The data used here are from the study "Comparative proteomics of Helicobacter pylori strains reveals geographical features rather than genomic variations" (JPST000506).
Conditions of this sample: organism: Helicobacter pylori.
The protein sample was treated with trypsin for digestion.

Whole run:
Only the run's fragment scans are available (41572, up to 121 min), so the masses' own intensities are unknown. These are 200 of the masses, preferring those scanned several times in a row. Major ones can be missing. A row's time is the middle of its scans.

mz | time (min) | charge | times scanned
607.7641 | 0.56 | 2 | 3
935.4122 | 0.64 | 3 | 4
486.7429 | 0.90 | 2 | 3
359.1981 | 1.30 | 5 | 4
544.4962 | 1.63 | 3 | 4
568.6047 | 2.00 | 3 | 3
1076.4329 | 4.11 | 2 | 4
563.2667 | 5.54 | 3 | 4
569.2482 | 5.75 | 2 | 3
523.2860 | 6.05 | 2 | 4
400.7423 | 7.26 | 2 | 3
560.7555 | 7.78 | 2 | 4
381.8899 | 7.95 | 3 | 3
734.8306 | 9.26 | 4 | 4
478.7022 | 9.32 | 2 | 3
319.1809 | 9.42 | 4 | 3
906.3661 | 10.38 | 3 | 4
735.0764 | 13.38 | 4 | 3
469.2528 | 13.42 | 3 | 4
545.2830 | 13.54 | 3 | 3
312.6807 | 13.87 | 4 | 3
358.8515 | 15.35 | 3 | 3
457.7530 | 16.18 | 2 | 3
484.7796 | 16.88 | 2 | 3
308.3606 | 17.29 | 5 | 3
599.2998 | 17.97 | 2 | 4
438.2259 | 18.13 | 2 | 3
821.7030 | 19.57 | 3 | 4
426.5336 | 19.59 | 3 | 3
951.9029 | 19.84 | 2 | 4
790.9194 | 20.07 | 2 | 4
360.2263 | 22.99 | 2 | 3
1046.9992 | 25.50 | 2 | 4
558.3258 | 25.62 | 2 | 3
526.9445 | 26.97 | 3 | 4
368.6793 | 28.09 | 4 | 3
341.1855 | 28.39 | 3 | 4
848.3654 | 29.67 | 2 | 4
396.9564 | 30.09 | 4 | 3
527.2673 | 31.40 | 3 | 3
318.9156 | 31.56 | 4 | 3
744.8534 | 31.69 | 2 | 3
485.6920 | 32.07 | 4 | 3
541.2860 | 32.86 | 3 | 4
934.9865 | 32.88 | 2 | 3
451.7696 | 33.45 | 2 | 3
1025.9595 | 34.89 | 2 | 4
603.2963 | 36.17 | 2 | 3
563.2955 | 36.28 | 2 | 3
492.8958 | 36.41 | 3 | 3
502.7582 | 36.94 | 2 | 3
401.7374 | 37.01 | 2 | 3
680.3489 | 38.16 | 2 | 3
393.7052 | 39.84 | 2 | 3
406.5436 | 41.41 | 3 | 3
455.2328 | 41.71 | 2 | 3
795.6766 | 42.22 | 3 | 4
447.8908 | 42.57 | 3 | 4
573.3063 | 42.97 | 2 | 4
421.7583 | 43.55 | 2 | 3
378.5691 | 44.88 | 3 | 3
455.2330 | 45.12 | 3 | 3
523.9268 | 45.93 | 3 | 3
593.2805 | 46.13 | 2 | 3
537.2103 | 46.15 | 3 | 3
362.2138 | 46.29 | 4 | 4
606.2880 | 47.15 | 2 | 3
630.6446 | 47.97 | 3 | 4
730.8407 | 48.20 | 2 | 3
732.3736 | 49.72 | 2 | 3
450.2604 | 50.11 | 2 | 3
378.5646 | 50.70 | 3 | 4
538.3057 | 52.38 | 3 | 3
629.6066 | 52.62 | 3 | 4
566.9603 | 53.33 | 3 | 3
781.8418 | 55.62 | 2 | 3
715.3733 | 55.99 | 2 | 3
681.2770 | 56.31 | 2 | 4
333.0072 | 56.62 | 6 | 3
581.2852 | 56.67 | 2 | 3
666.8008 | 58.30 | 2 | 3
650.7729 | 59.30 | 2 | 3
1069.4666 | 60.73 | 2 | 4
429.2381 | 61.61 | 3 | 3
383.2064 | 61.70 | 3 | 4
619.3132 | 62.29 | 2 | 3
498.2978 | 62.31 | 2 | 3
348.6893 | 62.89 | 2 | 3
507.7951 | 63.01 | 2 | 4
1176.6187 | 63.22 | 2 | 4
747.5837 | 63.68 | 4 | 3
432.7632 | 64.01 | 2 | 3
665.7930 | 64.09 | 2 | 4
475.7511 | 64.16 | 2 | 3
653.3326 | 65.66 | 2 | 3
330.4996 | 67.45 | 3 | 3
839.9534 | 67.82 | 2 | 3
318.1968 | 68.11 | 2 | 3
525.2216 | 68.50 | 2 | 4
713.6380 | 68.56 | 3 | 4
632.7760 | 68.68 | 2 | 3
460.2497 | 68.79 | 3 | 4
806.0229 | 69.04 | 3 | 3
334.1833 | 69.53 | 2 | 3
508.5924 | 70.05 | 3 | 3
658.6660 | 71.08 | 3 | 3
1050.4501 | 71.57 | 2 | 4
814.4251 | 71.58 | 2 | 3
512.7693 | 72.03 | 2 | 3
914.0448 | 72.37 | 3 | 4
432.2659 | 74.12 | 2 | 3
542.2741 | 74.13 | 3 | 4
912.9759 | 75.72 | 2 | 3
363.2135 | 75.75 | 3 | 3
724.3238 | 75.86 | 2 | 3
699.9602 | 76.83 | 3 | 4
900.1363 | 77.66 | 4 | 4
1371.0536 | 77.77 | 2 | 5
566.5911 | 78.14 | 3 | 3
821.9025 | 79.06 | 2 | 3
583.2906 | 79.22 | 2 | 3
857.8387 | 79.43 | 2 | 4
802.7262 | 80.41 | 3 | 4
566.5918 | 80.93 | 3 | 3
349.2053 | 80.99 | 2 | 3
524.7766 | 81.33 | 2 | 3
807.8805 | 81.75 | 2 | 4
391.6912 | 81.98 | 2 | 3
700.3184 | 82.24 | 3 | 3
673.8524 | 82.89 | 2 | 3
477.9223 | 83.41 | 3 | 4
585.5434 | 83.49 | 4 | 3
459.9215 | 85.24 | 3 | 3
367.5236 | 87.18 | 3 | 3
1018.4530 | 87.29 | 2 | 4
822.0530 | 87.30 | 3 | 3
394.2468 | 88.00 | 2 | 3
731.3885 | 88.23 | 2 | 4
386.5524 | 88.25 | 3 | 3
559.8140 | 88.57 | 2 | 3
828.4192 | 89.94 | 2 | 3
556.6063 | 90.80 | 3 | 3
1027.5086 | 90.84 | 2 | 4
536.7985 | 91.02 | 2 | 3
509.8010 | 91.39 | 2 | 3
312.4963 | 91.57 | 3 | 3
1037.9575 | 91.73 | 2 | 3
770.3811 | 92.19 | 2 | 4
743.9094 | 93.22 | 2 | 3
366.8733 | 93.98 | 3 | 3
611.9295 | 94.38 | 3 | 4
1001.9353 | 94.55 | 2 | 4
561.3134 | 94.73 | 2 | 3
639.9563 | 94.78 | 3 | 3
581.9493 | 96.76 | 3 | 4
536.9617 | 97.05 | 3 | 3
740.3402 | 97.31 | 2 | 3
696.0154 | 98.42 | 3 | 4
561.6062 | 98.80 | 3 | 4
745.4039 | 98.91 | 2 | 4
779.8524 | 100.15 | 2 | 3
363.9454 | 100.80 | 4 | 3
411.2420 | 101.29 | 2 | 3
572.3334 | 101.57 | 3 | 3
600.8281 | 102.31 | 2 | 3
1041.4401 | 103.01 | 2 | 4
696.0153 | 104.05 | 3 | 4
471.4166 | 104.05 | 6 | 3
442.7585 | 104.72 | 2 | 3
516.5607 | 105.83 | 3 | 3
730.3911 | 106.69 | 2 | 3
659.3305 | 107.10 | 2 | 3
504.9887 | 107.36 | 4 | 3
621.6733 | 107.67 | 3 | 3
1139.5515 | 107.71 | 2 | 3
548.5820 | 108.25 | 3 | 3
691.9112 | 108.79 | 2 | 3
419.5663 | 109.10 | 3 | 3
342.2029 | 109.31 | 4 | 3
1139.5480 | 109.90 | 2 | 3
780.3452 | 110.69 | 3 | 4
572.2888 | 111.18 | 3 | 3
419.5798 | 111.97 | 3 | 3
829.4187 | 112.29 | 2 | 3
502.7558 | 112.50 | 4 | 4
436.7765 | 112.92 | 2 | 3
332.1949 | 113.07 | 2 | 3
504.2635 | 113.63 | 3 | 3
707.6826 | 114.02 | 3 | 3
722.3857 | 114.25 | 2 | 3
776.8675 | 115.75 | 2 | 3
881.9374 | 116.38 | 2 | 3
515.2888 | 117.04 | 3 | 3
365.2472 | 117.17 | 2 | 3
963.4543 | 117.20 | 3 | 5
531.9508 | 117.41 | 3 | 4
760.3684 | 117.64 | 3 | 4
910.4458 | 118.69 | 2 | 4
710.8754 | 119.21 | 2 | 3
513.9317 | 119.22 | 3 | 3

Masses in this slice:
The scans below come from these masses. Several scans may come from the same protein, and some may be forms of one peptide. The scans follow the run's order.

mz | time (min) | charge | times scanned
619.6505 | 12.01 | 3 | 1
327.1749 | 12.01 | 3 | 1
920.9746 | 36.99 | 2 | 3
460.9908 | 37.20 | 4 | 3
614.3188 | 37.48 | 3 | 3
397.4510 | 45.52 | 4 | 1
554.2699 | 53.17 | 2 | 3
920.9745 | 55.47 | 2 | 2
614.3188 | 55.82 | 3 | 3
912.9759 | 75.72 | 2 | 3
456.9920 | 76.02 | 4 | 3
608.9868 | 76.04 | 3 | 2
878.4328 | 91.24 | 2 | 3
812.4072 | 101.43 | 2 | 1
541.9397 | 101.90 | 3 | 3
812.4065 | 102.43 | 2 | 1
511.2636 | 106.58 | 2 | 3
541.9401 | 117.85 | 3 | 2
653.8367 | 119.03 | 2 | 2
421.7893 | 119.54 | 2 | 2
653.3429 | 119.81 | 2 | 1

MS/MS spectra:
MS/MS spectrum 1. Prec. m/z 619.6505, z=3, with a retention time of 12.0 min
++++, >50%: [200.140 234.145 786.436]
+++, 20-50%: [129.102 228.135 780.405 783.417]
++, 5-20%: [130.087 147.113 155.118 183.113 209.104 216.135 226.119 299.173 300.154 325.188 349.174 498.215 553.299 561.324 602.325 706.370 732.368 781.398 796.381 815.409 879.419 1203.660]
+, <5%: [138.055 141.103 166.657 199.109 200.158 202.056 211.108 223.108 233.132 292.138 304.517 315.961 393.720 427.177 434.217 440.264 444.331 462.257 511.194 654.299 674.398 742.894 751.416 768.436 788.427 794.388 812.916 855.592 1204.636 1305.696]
Sequence: NIAM[Oxidation]HAAAM[Oxidation]KPQVLDSK
Probability: 0.99
Peak identities: y2 (234.145), a2 (200.140), y7 (786.436), y1-H2O (129.102), b2 (228.135), internal PQVLD (553.299), y15++ (815.409), y2-H2O (216.135), y3 (349.174), b3 (299.173), y5 (561.324), y11++ (602.325), internal PQ (226.119), y13++ (706.370), b8 (796.381), internal PQV (325.188), internal HA (209.104), y1-NH3 (130.087), y1 (147.113), b9-CH4SO (879.419), internal AM[Oxidation]HA (427.177), y4 (462.257), y7-H2O (768.436), b6 (654.299), y7++ (393.720), b5++ (292.138), b2-NH3 (211.108)

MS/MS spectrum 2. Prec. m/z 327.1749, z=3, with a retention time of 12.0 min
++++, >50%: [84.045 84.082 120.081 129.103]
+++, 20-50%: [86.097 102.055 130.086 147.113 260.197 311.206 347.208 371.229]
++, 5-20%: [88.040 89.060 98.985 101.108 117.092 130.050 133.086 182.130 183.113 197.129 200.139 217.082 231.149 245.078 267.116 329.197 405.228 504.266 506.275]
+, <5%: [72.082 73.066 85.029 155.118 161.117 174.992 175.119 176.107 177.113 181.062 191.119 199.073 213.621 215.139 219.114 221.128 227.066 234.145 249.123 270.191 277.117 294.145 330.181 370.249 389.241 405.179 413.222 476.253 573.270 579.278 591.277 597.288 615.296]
Sequence: KAFEDELK
Probability: 0.99
Peak identities: F immonium (120.081), K-NH3 immonium (84.082), y1-H2O (129.103), E-H2O immonium (84.045), E immonium (102.055), y1 (147.113), y1-NH3 (130.086), L/I immonium (86.097), b3 (347.208), y2 (260.197), y3-H2O (371.229), D immonium (88.040), b2 (200.139), b3-H2O (329.197), b2-H2O (182.130), y4 (504.266), b2-NH3 (183.113), a1 (101.108), y5-H2O (615.296), b5-H2O (573.270), b5 (591.277), b3-NH3 (330.181), y3 (389.241), b4 (476.253)

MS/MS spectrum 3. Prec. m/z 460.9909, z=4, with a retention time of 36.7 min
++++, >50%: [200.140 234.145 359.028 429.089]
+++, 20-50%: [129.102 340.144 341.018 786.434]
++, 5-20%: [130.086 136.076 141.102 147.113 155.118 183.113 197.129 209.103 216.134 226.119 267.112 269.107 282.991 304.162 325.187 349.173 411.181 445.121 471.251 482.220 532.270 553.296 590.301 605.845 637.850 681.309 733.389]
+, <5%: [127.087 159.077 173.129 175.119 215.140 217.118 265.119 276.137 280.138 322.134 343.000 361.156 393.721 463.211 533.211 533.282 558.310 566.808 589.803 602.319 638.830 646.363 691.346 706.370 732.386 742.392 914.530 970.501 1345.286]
Compared with scan 1, this peptide measures about 16.00 Da lighter. Recurring here: that scan's y1, y2, y3, y7, y7++, y11++ and y13++.
Sequence: NIAMHAAAM[Oxidation]KPQVLDSK
Probability: 0.99
Peak identities: y2 (234.145), a2 (200.140), y1-H2O (129.102), y7 (786.434), internal AMH (340.144), y1-NH3 (130.086), internal AMHA (411.181), y1 (147.113), y2-H2O (216.134), y12++ (637.850), internal PQVLD (553.296), y3 (349.173), y12-CH4SO++ (605.845), y13+++ (471.251), internal PQV (325.187), y11++ (602.319), y13++ (706.370), y10++ (566.808), b7-H2O (691.346), y7++ (393.721), y2-NH3 (217.118), internal HAA (280.138), y8 (914.530), internal AAAM[Oxidation] (361.156)

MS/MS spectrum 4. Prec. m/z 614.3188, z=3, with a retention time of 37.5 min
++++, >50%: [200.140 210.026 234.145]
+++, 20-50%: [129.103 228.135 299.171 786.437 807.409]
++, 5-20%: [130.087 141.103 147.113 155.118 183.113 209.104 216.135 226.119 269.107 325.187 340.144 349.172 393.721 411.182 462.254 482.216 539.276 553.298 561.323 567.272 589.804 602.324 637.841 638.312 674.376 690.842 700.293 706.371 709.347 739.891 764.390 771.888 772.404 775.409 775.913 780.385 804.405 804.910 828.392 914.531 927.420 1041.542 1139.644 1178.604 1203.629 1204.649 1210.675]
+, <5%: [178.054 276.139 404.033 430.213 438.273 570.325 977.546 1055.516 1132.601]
Same neutral mass as scan 3, in a different charge state. Shared peaks include scan 3's y2, y3, y7, y7++, y8, y11++, y12++ and y13++.
Sequence: NIAMHAAAM[Oxidation]KPQVLDSK
Probability: 0.99
Peak identities: y2 (234.145), a2 (200.140), y7 (786.437), b2 (228.135), y1-H2O (129.103), b3 (299.171), y15++ (807.409), internal AMH (340.144), y13++ (706.371), y2-H2O (216.135), y15-CH4SO++ isotope (775.913), b8 (780.385), b15++ isotope (804.910), y15-CH4SO++ (775.409), internal AMHA (411.182), b15++ (804.405), b6 (638.312), internal PQVLD (553.298), y3 (349.172), y1 (147.113), internal PQV (325.187), y13-CH4SO++ (674.376), b9 (927.420), y14++ (771.888), internal MH (269.107), internal PQ (226.119), internal HA (209.104), y4 (462.254), b5 (567.272), b7 (709.347), y1-NH3 (130.087), y5 (561.323), y8 (914.531), y12++ (637.841), y7++ (393.721), y14-CH4SO++ (739.891), y11-CH4SO (1139.644), y12-CH4SO (1210.675), y11++ (602.324), a5 (539.276), y10 (1132.601), b10 (1055.516), b4 (430.213), y11-CH4SO++ (570.325), internal PQVL (438.273), internal M[Oxidation]K (276.139)

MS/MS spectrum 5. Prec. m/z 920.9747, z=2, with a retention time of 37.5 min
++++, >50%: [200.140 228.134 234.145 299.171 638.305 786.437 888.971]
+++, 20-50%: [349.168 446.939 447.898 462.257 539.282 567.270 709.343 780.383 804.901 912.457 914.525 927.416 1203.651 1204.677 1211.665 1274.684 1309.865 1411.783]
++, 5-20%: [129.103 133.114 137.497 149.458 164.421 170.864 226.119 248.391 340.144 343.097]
Same neutral mass as scan 4, at another charge and at about the same time. The peaks in common include that scan's b7, b8, b9, y2, y3, y4, y7 and y8.
Sequence: NIAMHAAAM[Oxidation]KPQVLDSK
Probability: 0.99
Peak identities: b2 (228.134), y7 (786.437), b6 (638.305), b3 (299.171), p-CH4SO++ (888.971), y2 (234.145), a2 (200.140), y11 (1203.651), b5 (567.270), y12 (1274.684), y4 (462.257), p-NH3++ (912.457), b8 (780.383), b7 (709.343), y3 (349.168), y8 (914.525), b9 (927.416), internal AMH (340.144), internal PQ (226.119), y1-H2O (129.103)

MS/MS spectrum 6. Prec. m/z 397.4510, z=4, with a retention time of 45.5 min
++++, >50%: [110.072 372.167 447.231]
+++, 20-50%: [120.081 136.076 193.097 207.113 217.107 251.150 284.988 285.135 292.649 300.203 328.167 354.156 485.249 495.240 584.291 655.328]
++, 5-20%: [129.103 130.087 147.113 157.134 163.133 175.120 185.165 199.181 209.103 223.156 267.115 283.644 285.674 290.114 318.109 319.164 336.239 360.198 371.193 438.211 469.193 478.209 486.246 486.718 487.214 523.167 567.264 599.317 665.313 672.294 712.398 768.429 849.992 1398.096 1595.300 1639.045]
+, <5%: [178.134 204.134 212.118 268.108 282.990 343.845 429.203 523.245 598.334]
Sequence: SFHIINGYAHSNAR
Probability: 0.99
Peak identities: b3 (372.167), y4 (447.231), H immonium (110.072), Y immonium (136.076), y5 (584.291), y5++ (292.649), y6 (655.328), b4 (485.249), b3-H2O (354.156), a2 (207.113), F immonium (120.081), internal FH (285.135), y6++ (328.167), internal HI (251.150), internal AH (209.103), y8++ (438.211), y1 (175.120), y9-NH3++ (486.718), internal HI-CO (223.156), y3 (360.198), y11-H2O++ (599.317), y6-H2O++ (319.164), y5-NH3 (567.264), y5-H2O++ (283.644), y8-H2O++ (429.203), b5 (598.334)

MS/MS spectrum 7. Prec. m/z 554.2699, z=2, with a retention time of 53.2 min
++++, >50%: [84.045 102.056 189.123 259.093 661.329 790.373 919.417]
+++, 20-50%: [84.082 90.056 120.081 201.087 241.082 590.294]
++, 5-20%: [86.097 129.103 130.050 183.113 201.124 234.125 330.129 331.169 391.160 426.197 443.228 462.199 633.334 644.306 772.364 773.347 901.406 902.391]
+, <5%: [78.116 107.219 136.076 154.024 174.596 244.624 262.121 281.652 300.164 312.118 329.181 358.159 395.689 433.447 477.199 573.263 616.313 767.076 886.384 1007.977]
Sequence: KAENFAEEVA
Probability: 0.99
Peak identities: E immonium (102.056), b8 (919.417), E-H2O immonium (84.045), b7 (790.373), y2 (189.123), b6 (661.329), internal EE (259.093), b5 (590.294), K-NH3 immonium (84.082), internal EE-H2O (241.082), F immonium (120.081), internal AE (201.087), y1 (90.056), b6-NH3 (644.306), b2-NH3 (183.113), b6++ (331.169), b4-NH3 (426.197), b4 (443.228), internal AEE (330.129), internal AENF (462.199), b7-H2O (772.364), b8-NH3 (902.391), b8-H2O (901.406), b7-NH3 (773.347), internal NF-CO (234.125), a6 (633.334), internal ENF (391.160), b5-NH3 (573.263), internal NF (262.121), b3 (329.181), internal AEE-H2O (312.118), b7++ (395.689), internal FAEE (477.199), internal EEV (358.159)

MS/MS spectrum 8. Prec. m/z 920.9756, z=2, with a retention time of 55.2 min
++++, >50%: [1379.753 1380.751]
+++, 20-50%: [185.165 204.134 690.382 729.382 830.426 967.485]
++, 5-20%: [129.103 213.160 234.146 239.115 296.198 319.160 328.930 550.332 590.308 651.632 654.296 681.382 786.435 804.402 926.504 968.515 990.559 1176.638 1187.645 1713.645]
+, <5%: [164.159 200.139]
Same neutral mass as scan 4, in a different charge state, but 18 min later. A modification may sit on another residue here, which would move the fragments between the two sites. Shared peaks include scan 4's b15++, y2 and y7.
Sequence: NIAM[Oxidation]HAAAMKPQVLDSK
Probability: 0.60
Peak identities: y7 (786.435), y11 (1187.645), b15++ (804.402), b6 (654.296), y2 (234.146), b6-CH4SO (590.308), y1-H2O (129.103), a2 (200.139)

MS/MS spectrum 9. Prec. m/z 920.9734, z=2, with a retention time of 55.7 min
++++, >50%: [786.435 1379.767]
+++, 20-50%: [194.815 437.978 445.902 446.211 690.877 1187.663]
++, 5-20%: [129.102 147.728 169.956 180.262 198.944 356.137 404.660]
Sequence: NIAM[Oxidation]HAAAMKPQVLDSK
Probability: 0.55
Also possible: NIAMHAAAM[Oxidation]KPQVLDSK, probability 0.05
Peak identities (top candidate): y7 (786.435), y11 (1187.663), b4 (446.211), internal AM[Oxidation]H (356.137), y1-H2O (129.102)

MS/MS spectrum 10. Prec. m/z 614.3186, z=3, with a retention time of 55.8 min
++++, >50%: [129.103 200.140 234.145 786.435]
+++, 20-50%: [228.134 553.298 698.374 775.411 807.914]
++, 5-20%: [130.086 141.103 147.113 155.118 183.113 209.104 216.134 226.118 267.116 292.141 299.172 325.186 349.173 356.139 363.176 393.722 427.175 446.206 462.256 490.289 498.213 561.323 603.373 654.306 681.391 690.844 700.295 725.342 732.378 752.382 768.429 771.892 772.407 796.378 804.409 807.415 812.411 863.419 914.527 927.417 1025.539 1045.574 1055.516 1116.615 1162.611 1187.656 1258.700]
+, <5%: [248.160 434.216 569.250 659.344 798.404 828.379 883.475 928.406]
Same neutral mass as scan 3, at another charge, but 19 min later. A modification may sit on another residue here, which would move the fragments between the two sites. The peaks in common include scan 3's y1, y2, y3, y7, y7++ and y8.
Sequence: NIAM[Oxidation]HAAAMKPQVLDSK
Probability: 0.99
Peak identities: y2 (234.145), a2 (200.140), y7 (786.435), y1-H2O (129.103), b2 (228.134), y15++ isotope (807.914), internal PQVLD (553.298), y13++ (698.374), y15-CH4SO++ (775.411), b8 (796.378), internal PQ (226.118), y15++ (807.415), y11 (1187.656), b3 (299.172), y7++ (393.722), y2-H2O (216.134), b9 (927.417), internal PQV (325.186), b15++ (804.409), y4 (462.256), y1 (147.113), b7 (725.342), y1-NH3 (130.086), y5 (561.323), y10 (1116.615), internal AM[Oxidation]H (356.139), b9-CH4SO (863.419), b5++ (292.141), internal AM[Oxidation]HA (427.175), y12 (1258.700), internal HA (209.104), b6 (654.306), y14++ (771.892), y9 (1045.574), y8 (914.527), b4 (446.206), y3 (349.173), b10 (1055.516), b8-CH4SO (732.378), b7++ (363.176), y7-H2O (768.429), y15-H2O++ (798.404)

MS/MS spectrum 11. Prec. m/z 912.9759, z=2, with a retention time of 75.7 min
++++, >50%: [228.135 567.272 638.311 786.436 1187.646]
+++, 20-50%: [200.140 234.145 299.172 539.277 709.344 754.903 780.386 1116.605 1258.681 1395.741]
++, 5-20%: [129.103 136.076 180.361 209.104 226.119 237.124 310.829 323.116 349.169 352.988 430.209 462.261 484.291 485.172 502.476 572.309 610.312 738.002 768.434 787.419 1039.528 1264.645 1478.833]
Compared with scan 10, the neutral mass is about 16.00 Da lighter. The peaks in common include that scan's b3, y2, y3, y4, y7, y10, y11 and y12. Moved by the same mass: scan 10's b4 to 430.209, b6 to 638.311, b7 to 709.344, b8 to 780.386, b10 to 1039.528.
Sequence: NIAMHAAAMKPQVLDSK
Probability: 0.99
Peak identities: y7 (786.436), y11 (1187.646), b6 (638.311), b5 (567.272), b2 (228.135), b3 (299.172), b7 (709.344), y13 (1395.741), y12 (1258.681), b8 (780.386), y2 (234.145), a2 (200.140), a5 (539.277), y10 (1116.605), b12 (1264.645), b10 (1039.528), b4 (430.209), y3 (349.169), a6 (610.312), internal HA (209.104), y1-H2O (129.103), y4 (462.261), y7-H2O (768.434), internal PQ (226.119)

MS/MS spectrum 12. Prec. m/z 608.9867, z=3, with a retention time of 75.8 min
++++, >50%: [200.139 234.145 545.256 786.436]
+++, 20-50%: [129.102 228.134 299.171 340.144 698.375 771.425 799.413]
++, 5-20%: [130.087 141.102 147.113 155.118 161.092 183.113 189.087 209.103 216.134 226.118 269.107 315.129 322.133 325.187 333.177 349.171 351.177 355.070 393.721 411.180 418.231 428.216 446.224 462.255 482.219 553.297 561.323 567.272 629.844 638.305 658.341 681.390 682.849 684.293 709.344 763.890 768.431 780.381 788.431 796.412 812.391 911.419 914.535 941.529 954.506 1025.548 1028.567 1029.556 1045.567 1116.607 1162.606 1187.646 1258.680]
Same neutral mass as scan 11, at another charge and at about the same time. Recurring here: that scan's b8, y2, y3, y4, y7, y10, y11 and y12.
Sequence: NIAMHAAAMKPQVLDSK
Probability: 0.99
Peak identities: a2 (200.139), y2 (234.145), y7 (786.436), y1-H2O (129.102), b2 (228.134), b3 (299.171), y15++ (799.413), internal AMH (340.144), y13++ (698.375), b8 (780.381), y7++ (393.721), y11 (1187.646), internal AMHA (411.180), internal PQVLD (553.297), internal PQ (226.118), internal HA (209.103), y2-H2O (216.134), y12 (1258.680), internal PQV (325.187), b7 (709.344), y10 (1116.607), b9 (911.419), b6 (638.305), internal MH (269.107), y5 (561.323), y12++ (629.844), y14++ (763.890), y4 (462.255), b15++ (796.412), y1 (147.113), y3 (349.171), y1-NH3 (130.087), y9 (1045.567), y8 (914.535), b5 (567.272), internal HAAA (351.177), y7-H2O (768.431)

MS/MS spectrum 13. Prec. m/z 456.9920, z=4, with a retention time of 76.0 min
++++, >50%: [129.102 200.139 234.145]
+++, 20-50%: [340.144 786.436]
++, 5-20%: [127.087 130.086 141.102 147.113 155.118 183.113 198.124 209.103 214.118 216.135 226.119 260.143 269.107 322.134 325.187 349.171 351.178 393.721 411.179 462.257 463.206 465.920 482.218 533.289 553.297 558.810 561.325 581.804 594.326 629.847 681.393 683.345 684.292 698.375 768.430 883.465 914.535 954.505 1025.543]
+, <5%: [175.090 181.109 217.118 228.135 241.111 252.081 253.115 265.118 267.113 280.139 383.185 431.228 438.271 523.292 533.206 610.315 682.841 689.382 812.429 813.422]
Same neutral mass as scan 12, at another charge and at about the same time. Shared peaks include that scan's y3, y4, y5, y7, y7++, y8, y12++ and y13++.
Sequence: NIAMHAAAMKPQVLDSK
Probability: 0.99
Peak identities: y2 (234.145), a2 (200.139), y1-H2O (129.102), y7 (786.436), internal AMH (340.144), internal PQVLD (553.297), internal PQ (226.119), internal HA (209.103), y7++ (393.721), y2-H2O (216.135), y13+++ (465.920), internal MH (269.107), y1 (147.113), y4 (462.257), y12++ (629.847), internal PQV (325.187), internal AMHA (411.179), y1-NH3 (130.086), y5 (561.325), y11++ (594.326), y3 (349.171), y13++ (698.375), internal MK (260.143), internal AAA (214.118), y7-H2O (768.430), y10++ (558.810), internal HAAA (351.178), internal PQ-CO (198.124), y8 (914.535), b2 (228.135), y3++ (175.090), internal HAA (280.139), y6 (689.382), internal PQVL (438.271), y9++ (523.292), y2-NH3 (217.118), internal MH-CO (241.111), internal HA-CO (181.109)

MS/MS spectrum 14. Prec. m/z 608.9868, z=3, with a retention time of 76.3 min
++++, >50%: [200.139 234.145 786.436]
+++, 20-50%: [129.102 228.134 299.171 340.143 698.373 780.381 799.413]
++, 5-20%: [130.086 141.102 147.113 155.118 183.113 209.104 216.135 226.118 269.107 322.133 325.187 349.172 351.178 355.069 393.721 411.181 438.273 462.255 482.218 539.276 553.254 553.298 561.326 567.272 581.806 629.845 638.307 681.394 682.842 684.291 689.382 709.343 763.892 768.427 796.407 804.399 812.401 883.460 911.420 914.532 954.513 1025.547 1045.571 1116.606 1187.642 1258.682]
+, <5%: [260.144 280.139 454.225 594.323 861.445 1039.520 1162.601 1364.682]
The same precursor as scan 12. Shared peaks include that scan's y9, y10, y11, y12, y12++, y13++, y14++ and y15++.
Sequence: NIAMHAAAMKPQVLDSK
Probability: 0.99
Peak identities: a2 (200.139), y2 (234.145), y7 (786.436), y1-H2O (129.102), b2 (228.134), y15++ (799.413), b3 (299.171), y13++ (698.373), internal AMH (340.143), b8 (780.381), internal PQ (226.118), y11 (1187.642), y7++ (393.721), internal AMHA (411.181), internal PQVLD (553.298), internal PQV (325.187), internal HA (209.104), y2-H2O (216.135), b9 (911.420), b7 (709.343), y5 (561.326), y10 (1116.606), internal MH (269.107), y12++ (629.845), b6 (638.307), y14++ (763.892), y12 (1258.682), y3 (349.172), y8 (914.532), y4 (462.255), b15++ (796.407), y1 (147.113), y9 (1045.571), b5 (567.272), y1-NH3 (130.086), y7-H2O (768.427), a5 (539.276), y6 (689.382), internal HAAA (351.178), internal PQVL (438.273), y11++ (594.323), b10 (1039.520), internal MK (260.144), internal HAA (280.139)

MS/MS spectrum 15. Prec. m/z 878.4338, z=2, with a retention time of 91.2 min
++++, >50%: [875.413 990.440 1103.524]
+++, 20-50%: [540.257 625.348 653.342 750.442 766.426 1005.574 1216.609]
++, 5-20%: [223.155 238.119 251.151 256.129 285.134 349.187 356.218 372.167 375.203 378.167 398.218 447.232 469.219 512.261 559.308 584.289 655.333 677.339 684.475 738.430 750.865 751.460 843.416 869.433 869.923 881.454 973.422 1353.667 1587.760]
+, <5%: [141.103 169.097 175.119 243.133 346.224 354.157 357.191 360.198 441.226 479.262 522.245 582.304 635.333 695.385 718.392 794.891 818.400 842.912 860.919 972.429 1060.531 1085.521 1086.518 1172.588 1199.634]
Against scan 6, this peptide measures about 169.08 Da heavier. Recurring here: scan 6's y1, y3, y4, y5 and y6.
Sequence: APSFHIIN[Deamidated]GYAHSNAR
Probability: 0.99
Peak identities: y10 (1103.524), y9 (990.440), y8 (875.413), b6 (653.342), y11 (1216.609), b5 (540.257), b7 (766.426), a6 (625.348), y12++ (677.339), b8 (881.454), y12 (1353.667), a5 (512.261), p-H2O++ (869.433), internal HI (251.151), y4 (447.232), y6 (655.333), y13++ (750.865), p-NH3++ (869.923), internal PSFH (469.219), internal HI-CO (223.155), internal FH (285.134), y5 (584.289), internal FHI (398.218), y9-NH3 (973.422), internal SFH (372.167), a7 (738.430), y14 (1587.760), b3 (256.129), b3-H2O (238.119), b5-H2O (522.245), y10-H2O (1085.521), y9-H2O (972.429), b6-H2O (635.333), y15++ (842.912), internal PSFHI (582.304), internal HIIN[Deamidated] (479.262), y1 (175.119), y3 (360.198), internal PSFHII (695.385), internal SFH-H2O (354.157), a2 (141.103), b2 (169.097), b8++ (441.226)

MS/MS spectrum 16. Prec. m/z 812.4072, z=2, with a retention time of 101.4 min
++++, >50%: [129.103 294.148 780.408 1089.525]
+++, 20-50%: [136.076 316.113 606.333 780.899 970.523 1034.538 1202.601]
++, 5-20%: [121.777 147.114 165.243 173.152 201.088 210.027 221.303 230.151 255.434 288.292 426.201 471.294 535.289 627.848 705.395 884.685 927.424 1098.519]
Sequence: KAENFAEEVALQM[Oxidation]K
Probability: 0.99
Peak identities: p-CH4SO++ (780.408), b10 (1089.525), y2 (294.148), y1-H2O (129.103), b11 (1202.601), y5 (606.333), y9-CH4SO (970.523), y9 (1034.538), y6 (705.395), y4 (535.289), b4-NH3 (426.201), y4-CH4SO (471.294), y2-CH4SO (230.151), y1 (147.114)

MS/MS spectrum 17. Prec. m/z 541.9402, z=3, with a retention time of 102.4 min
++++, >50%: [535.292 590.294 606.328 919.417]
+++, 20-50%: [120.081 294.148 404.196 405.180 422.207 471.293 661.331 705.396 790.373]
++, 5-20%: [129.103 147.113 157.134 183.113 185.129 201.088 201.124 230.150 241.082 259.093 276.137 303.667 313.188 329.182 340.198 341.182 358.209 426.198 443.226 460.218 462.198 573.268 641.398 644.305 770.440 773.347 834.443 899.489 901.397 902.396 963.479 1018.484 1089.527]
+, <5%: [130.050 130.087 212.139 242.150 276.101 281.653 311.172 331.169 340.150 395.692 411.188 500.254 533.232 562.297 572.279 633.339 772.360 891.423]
The same neutral mass as scan 16, in a different charge state. Recurring here: that scan's b10, y1, y2, y4, y5 and y6.
Sequence: KAENFAEEVALQM[Oxidation]K
Probability: 0.99
Peak identities: y5 (606.328), b8 (919.417), b5 (590.294), y4 (535.292), b7 (790.373), b6 (661.331), y2 (294.148), y3-H2O (404.196), y6 (705.396), F immonium (120.081), y3-NH3 (405.180), y4-CH4SO (471.293), y3 (422.207), b5-NH3 (573.268), y6-CH4SO (641.398), b4 (443.226), b4-NH3 (426.198), y1-H2O (129.103), internal EE (259.093), internal EE-H2O (241.082), y7 (834.443), y8 (963.479), b9 (1018.484), internal AL-CO (157.134), internal AE (201.088), b8-NH3 (902.396), y7-CH4SO (770.440), y2-CH4SO (230.150), b6-NH3 (644.305), b2-NH3 (183.113), y3-CH4SO (358.209), b7-NH3 (773.347), y8-CH4SO (899.489), b3 (329.182), internal ALQ (313.188), b8-H2O (901.397), b10 (1089.527), y5++ (303.667), y2-H2O (276.137), y1 (147.113), internal AENF (462.198), internal AL (185.129), b6++ (331.169), b3-H2O (311.172), a5 (562.297), a8 (891.423), internal LQ (242.150), internal QM[Oxidation] (276.101), b7-H2O (772.360), b7++ (395.692), y1-NH3 (130.087), a6 (633.339), b5-H2O (572.279)

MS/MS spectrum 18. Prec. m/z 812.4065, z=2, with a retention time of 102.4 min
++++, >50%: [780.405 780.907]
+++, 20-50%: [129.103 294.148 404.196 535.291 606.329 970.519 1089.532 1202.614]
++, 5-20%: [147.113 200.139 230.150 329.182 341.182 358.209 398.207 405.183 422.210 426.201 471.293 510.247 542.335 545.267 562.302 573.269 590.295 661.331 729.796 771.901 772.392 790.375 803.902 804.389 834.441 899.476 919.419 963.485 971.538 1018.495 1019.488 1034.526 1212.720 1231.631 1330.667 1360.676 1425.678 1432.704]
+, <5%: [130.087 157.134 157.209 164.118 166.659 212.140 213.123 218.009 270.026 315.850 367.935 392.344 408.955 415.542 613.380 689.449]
Same neutral mass as scan 17, at another charge and at about the same time. Recurring here: scan 17's b10, y1, y2, y3, y4, y5, y7 and y8.
Sequence: KAENFAEEVALQM[Oxidation]K
Probability: 0.99
Peak identities: p-CH4SO++ isotope (780.907), p-CH4SO++ (780.405), y1-H2O (129.103), y2 (294.148), b10 (1089.532), b11 (1202.614), y5 (606.329), y3-H2O (404.196), y4 (535.291), y9-CH4SO (970.519), b3 (329.182), y9 (1034.526), y2-CH4SO (230.150), b9 (1018.495), p-NH3++ (803.902), b12 (1330.667), b4-NH3 (426.201), y3-NH3 (405.183), b7 (790.375), b8 (919.419), y4-CH4SO (471.293), y3 (422.210), b6 (661.331), y7 (834.441), y8 (963.485), b5 (590.295), a5 (562.302), y12-CH4SO (1360.676), y11-CH4SO (1231.631), y3-CH4SO (358.209), b2 (200.139), y1 (147.113), b5-NH3 (573.269), b10++ (545.267), y1-NH3 (130.087)

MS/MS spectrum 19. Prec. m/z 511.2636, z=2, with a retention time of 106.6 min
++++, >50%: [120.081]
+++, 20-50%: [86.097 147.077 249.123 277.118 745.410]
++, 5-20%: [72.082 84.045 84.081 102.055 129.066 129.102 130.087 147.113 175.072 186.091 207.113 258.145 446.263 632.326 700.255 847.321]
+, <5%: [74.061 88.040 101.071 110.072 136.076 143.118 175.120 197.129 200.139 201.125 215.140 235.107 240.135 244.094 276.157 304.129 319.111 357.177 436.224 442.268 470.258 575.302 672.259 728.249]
Sequence: FELGEGIEK
Probability: 0.99
Peak identities: F immonium (120.081), a2 (249.123), b2 (277.118), y7 (745.410), L/I immonium (86.097), y6 (632.326), E immonium (102.055), E-H2O immonium (84.045), y1 (147.113), y1-H2O (129.102), y4 (446.263), K-NH3 immonium (84.081), y1-NH3 (130.087), y2-H2O (258.145), y2 (276.157), internal LGEG (357.177), y5 (575.302), internal GEG (244.094)

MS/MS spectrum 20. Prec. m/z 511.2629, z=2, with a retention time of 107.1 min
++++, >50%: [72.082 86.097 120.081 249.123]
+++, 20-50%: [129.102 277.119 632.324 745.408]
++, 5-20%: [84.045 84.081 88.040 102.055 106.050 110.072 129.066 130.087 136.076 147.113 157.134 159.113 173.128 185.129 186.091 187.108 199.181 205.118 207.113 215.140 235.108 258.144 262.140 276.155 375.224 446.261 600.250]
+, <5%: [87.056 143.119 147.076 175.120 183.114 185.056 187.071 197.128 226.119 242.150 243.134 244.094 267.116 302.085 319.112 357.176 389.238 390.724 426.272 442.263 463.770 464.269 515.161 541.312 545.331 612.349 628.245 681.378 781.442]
The same precursor as scan 19. The peaks in common include that scan's b2, y1, y2, y4, y6 and y7.
Sequence: FELGEGIEK
Probability: 0.99
Peak identities: F immonium (120.081), a2 (249.123), L/I immonium (86.097), b2 (277.119), y7 (745.408), y1-H2O (129.102), y6 (632.324), y1 (147.113), K-NH3 immonium (84.081), E-H2O immonium (84.045), y1-NH3 (130.087), y4 (446.261), E immonium (102.055), y2 (276.155), y2-H2O (258.144), internal EL-CO (215.140), y3 (389.238), internal EL (243.134), internal GE (187.071), internal LGEG (357.176), internal GEG (244.094)

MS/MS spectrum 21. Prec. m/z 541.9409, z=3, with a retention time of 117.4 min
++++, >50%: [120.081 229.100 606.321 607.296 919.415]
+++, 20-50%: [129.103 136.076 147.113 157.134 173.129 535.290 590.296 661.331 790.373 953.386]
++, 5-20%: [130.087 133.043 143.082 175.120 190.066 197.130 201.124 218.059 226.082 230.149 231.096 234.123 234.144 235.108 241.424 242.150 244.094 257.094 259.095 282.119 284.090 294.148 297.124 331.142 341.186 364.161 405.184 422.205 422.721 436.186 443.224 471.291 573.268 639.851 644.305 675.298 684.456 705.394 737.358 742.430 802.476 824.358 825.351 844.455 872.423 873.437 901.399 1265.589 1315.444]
Same neutral mass as scan 16, at another charge, but 16 min later. The peaks in common include that scan's y1, y2, y4, y5 and y6.
Sequence: KAENFAEEVALQM[Oxidation]K
Probability: 0.99
Peak identities: F immonium (120.081), y5 (606.321), b8 (919.415), y1 (147.113), y4 (535.290), y1-H2O (129.103), b7 (790.373), b6 (661.331), b5 (590.296), y3 (422.205), y2 (294.148), y4-CH4SO (471.291), b4 (443.224), y1-NH3 (130.087), y6 (705.394), b5-NH3 (573.268), internal EE (259.095), b8-H2O (901.399), y3-NH3 (405.184), b6-NH3 (644.305), y2-CH4SO (230.149), internal LQ (242.150), internal EE-CO (231.096), internal EN (244.094), internal EN-H2O (226.082)

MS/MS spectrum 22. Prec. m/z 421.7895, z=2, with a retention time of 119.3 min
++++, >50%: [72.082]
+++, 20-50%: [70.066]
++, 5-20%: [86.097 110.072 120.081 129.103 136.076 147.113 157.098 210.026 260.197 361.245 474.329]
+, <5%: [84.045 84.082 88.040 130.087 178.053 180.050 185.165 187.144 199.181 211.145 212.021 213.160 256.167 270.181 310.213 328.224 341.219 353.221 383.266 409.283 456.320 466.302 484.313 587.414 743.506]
Sequence: VGVLITIK
Probability: 0.99
Peak identities: V immonium (72.082), L/I immonium (86.097), a2 (129.103), b2 (157.098), y3 (361.245), y1 (147.113), y4 (474.329), y2 (260.197), K-NH3 immonium (84.082), internal VL-CO (185.165), internal GVL (270.181), b3 (256.167), y1-NH3 (130.087), internal LIT (328.224), y5 (587.414), internal LIT-H2O (310.213), internal VL (213.160), internal GVLI (383.266), y7 (743.506), y4-H2O (456.320)

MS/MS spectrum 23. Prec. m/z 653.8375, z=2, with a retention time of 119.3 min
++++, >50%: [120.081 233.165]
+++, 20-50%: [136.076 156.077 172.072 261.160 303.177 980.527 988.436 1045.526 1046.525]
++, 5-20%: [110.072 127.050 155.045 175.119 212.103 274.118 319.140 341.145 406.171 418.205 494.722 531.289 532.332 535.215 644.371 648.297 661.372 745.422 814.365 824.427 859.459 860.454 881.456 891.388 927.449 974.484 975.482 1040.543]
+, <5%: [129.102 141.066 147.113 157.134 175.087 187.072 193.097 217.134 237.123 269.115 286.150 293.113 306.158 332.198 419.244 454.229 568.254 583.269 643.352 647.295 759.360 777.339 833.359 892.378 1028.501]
Sequence: FIADN[Deamidated]TLIDQR
Probability: 0.98
Peak identities: a2 (233.165), F immonium (120.081), y2 (303.177), y9 (1046.525), b2 (261.160), y6 (745.422), y7 (860.454), y5 (644.371), y8 (975.482), y1 (175.119), y4 (531.289), y3 (418.205), y9-H2O (1028.501), b3 (332.198), y2-NH3 (286.150), b7-NH3 (759.360), internal AD (187.072)

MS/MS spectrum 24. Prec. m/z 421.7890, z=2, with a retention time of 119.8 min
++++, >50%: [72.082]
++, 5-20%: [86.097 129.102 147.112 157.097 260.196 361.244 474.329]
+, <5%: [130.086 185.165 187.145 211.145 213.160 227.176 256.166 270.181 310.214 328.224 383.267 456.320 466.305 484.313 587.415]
Same precursor as scan 22. Shared peaks include scan 22's b2, b3, y1, y2, y3, y4 and y5.
Sequence: VGVLITIK
Probability: 0.99
Peak identities: V immonium (72.082), y3 (361.244), a2 (129.102), b2 (157.097), y4 (474.329), y1 (147.112), y2 (260.196), L/I immonium (86.097), internal GVL (270.181), internal VL-CO (185.165), b3 (256.166), y1-NH3 (130.086), y5 (587.415), internal LIT-H2O (310.214), internal VL (213.160), internal LI (227.176), internal LIT (328.224), internal GVLI (383.267), y4-H2O (456.320)

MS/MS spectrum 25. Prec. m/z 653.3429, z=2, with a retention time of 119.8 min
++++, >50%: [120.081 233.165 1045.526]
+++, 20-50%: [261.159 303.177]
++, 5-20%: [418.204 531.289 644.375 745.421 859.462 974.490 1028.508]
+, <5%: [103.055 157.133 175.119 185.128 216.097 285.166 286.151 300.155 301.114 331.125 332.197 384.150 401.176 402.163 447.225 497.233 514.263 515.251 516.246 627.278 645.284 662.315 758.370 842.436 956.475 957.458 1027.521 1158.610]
Against scan 23, the neutral mass is about 0.99 Da lighter. The peaks in common include that scan's b2, b3, y1, y2, y3, y4, y5 and y6. Moved by the same mass: that scan's y7 to 859.462, y8 to 974.490, y9 to 1045.526.
Sequence: FIADNTLIDQR
Probability: 0.99
Peak identities: a2 (233.165), F immonium (120.081), y9 (1045.526), y2 (303.177), b2 (261.159), y8 (974.490), y7 (859.462), y5 (644.375), y4 (531.289), y3 (418.204), y6 (745.421), y9-NH3 (1028.508), y1 (175.119), b3 (332.197), y9-H2O (1027.521), y2-NH3 (286.151), b4 (447.225), y7-NH3 (842.436), y4-NH3 (514.263), internal ADNT (402.163), y8-NH3 (957.458), internal IA (185.128), b6-NH3 (645.284), internal IAD (300.155), y3-NH3 (401.176), b7-NH3 (758.370), internal ADN (301.114), internal DNT (331.125), b6 (662.315), internal NT (216.097), y10 (1158.610), internal IA-CO (157.133), y8-H2O (956.475), y2-H2O (285.166)

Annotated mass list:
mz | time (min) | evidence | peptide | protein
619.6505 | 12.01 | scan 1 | NIAM[Oxidation]HAAAM[Oxidation]KPQVLDSK | tsf
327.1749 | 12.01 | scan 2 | KAFEDELK | tsf
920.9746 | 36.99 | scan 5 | NIAMHAAAM[Oxidation]KPQVLDSK | tsf
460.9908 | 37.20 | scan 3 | NIAMHAAAM[Oxidation]KPQVLDSK | tsf
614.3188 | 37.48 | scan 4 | NIAMHAAAM[Oxidation]KPQVLDSK | tsf
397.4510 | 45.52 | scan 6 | SFHIINGYAHSNAR | tsf
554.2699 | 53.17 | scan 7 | KAENFAEEVA | tsf
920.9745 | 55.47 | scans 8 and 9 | NIAM[Oxidation]HAAAMKPQVLDSK (uncertain) | tsf, if the peptide is right
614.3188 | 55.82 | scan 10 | NIAM[Oxidation]HAAAMKPQVLDSK | tsf
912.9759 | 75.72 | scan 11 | NIAMHAAAMKPQVLDSK | tsf
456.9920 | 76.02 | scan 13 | NIAMHAAAMKPQVLDSK | tsf
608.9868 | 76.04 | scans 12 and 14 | NIAMHAAAMKPQVLDSK | tsf
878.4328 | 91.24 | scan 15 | APSFHIIN[Deamidated]GYAHSNAR | tsf
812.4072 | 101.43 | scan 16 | KAENFAEEVALQM[Oxidation]K | tsf
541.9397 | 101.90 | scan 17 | KAENFAEEVALQM[Oxidation]K | tsf
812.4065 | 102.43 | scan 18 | KAENFAEEVALQM[Oxidation]K | tsf
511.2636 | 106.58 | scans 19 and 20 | FELGEGIEK | tsf
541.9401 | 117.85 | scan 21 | KAENFAEEVALQM[Oxidation]K | tsf
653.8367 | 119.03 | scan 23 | FIADN[Deamidated]TLIDQR | tsf
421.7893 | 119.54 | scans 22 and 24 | VGVLITIK | tsf
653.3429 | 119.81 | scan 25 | FIADNTLIDQR | tsf

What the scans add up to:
- Scans 1, 2, 3, 4, 5, 6, 7, 10, 11, 12, 13, 14, 15, 16, 17, 18, 19, 20, 21, 22, 23, 24 and 25: 9 peptides of Elongation factor Ts (tsf, A0AAE7P6B7). These scans cover residues 148-171, 187-203, 257-264, 284-294 and 333-355 of its 355 residues. Scans 8 and 9 may belong here too.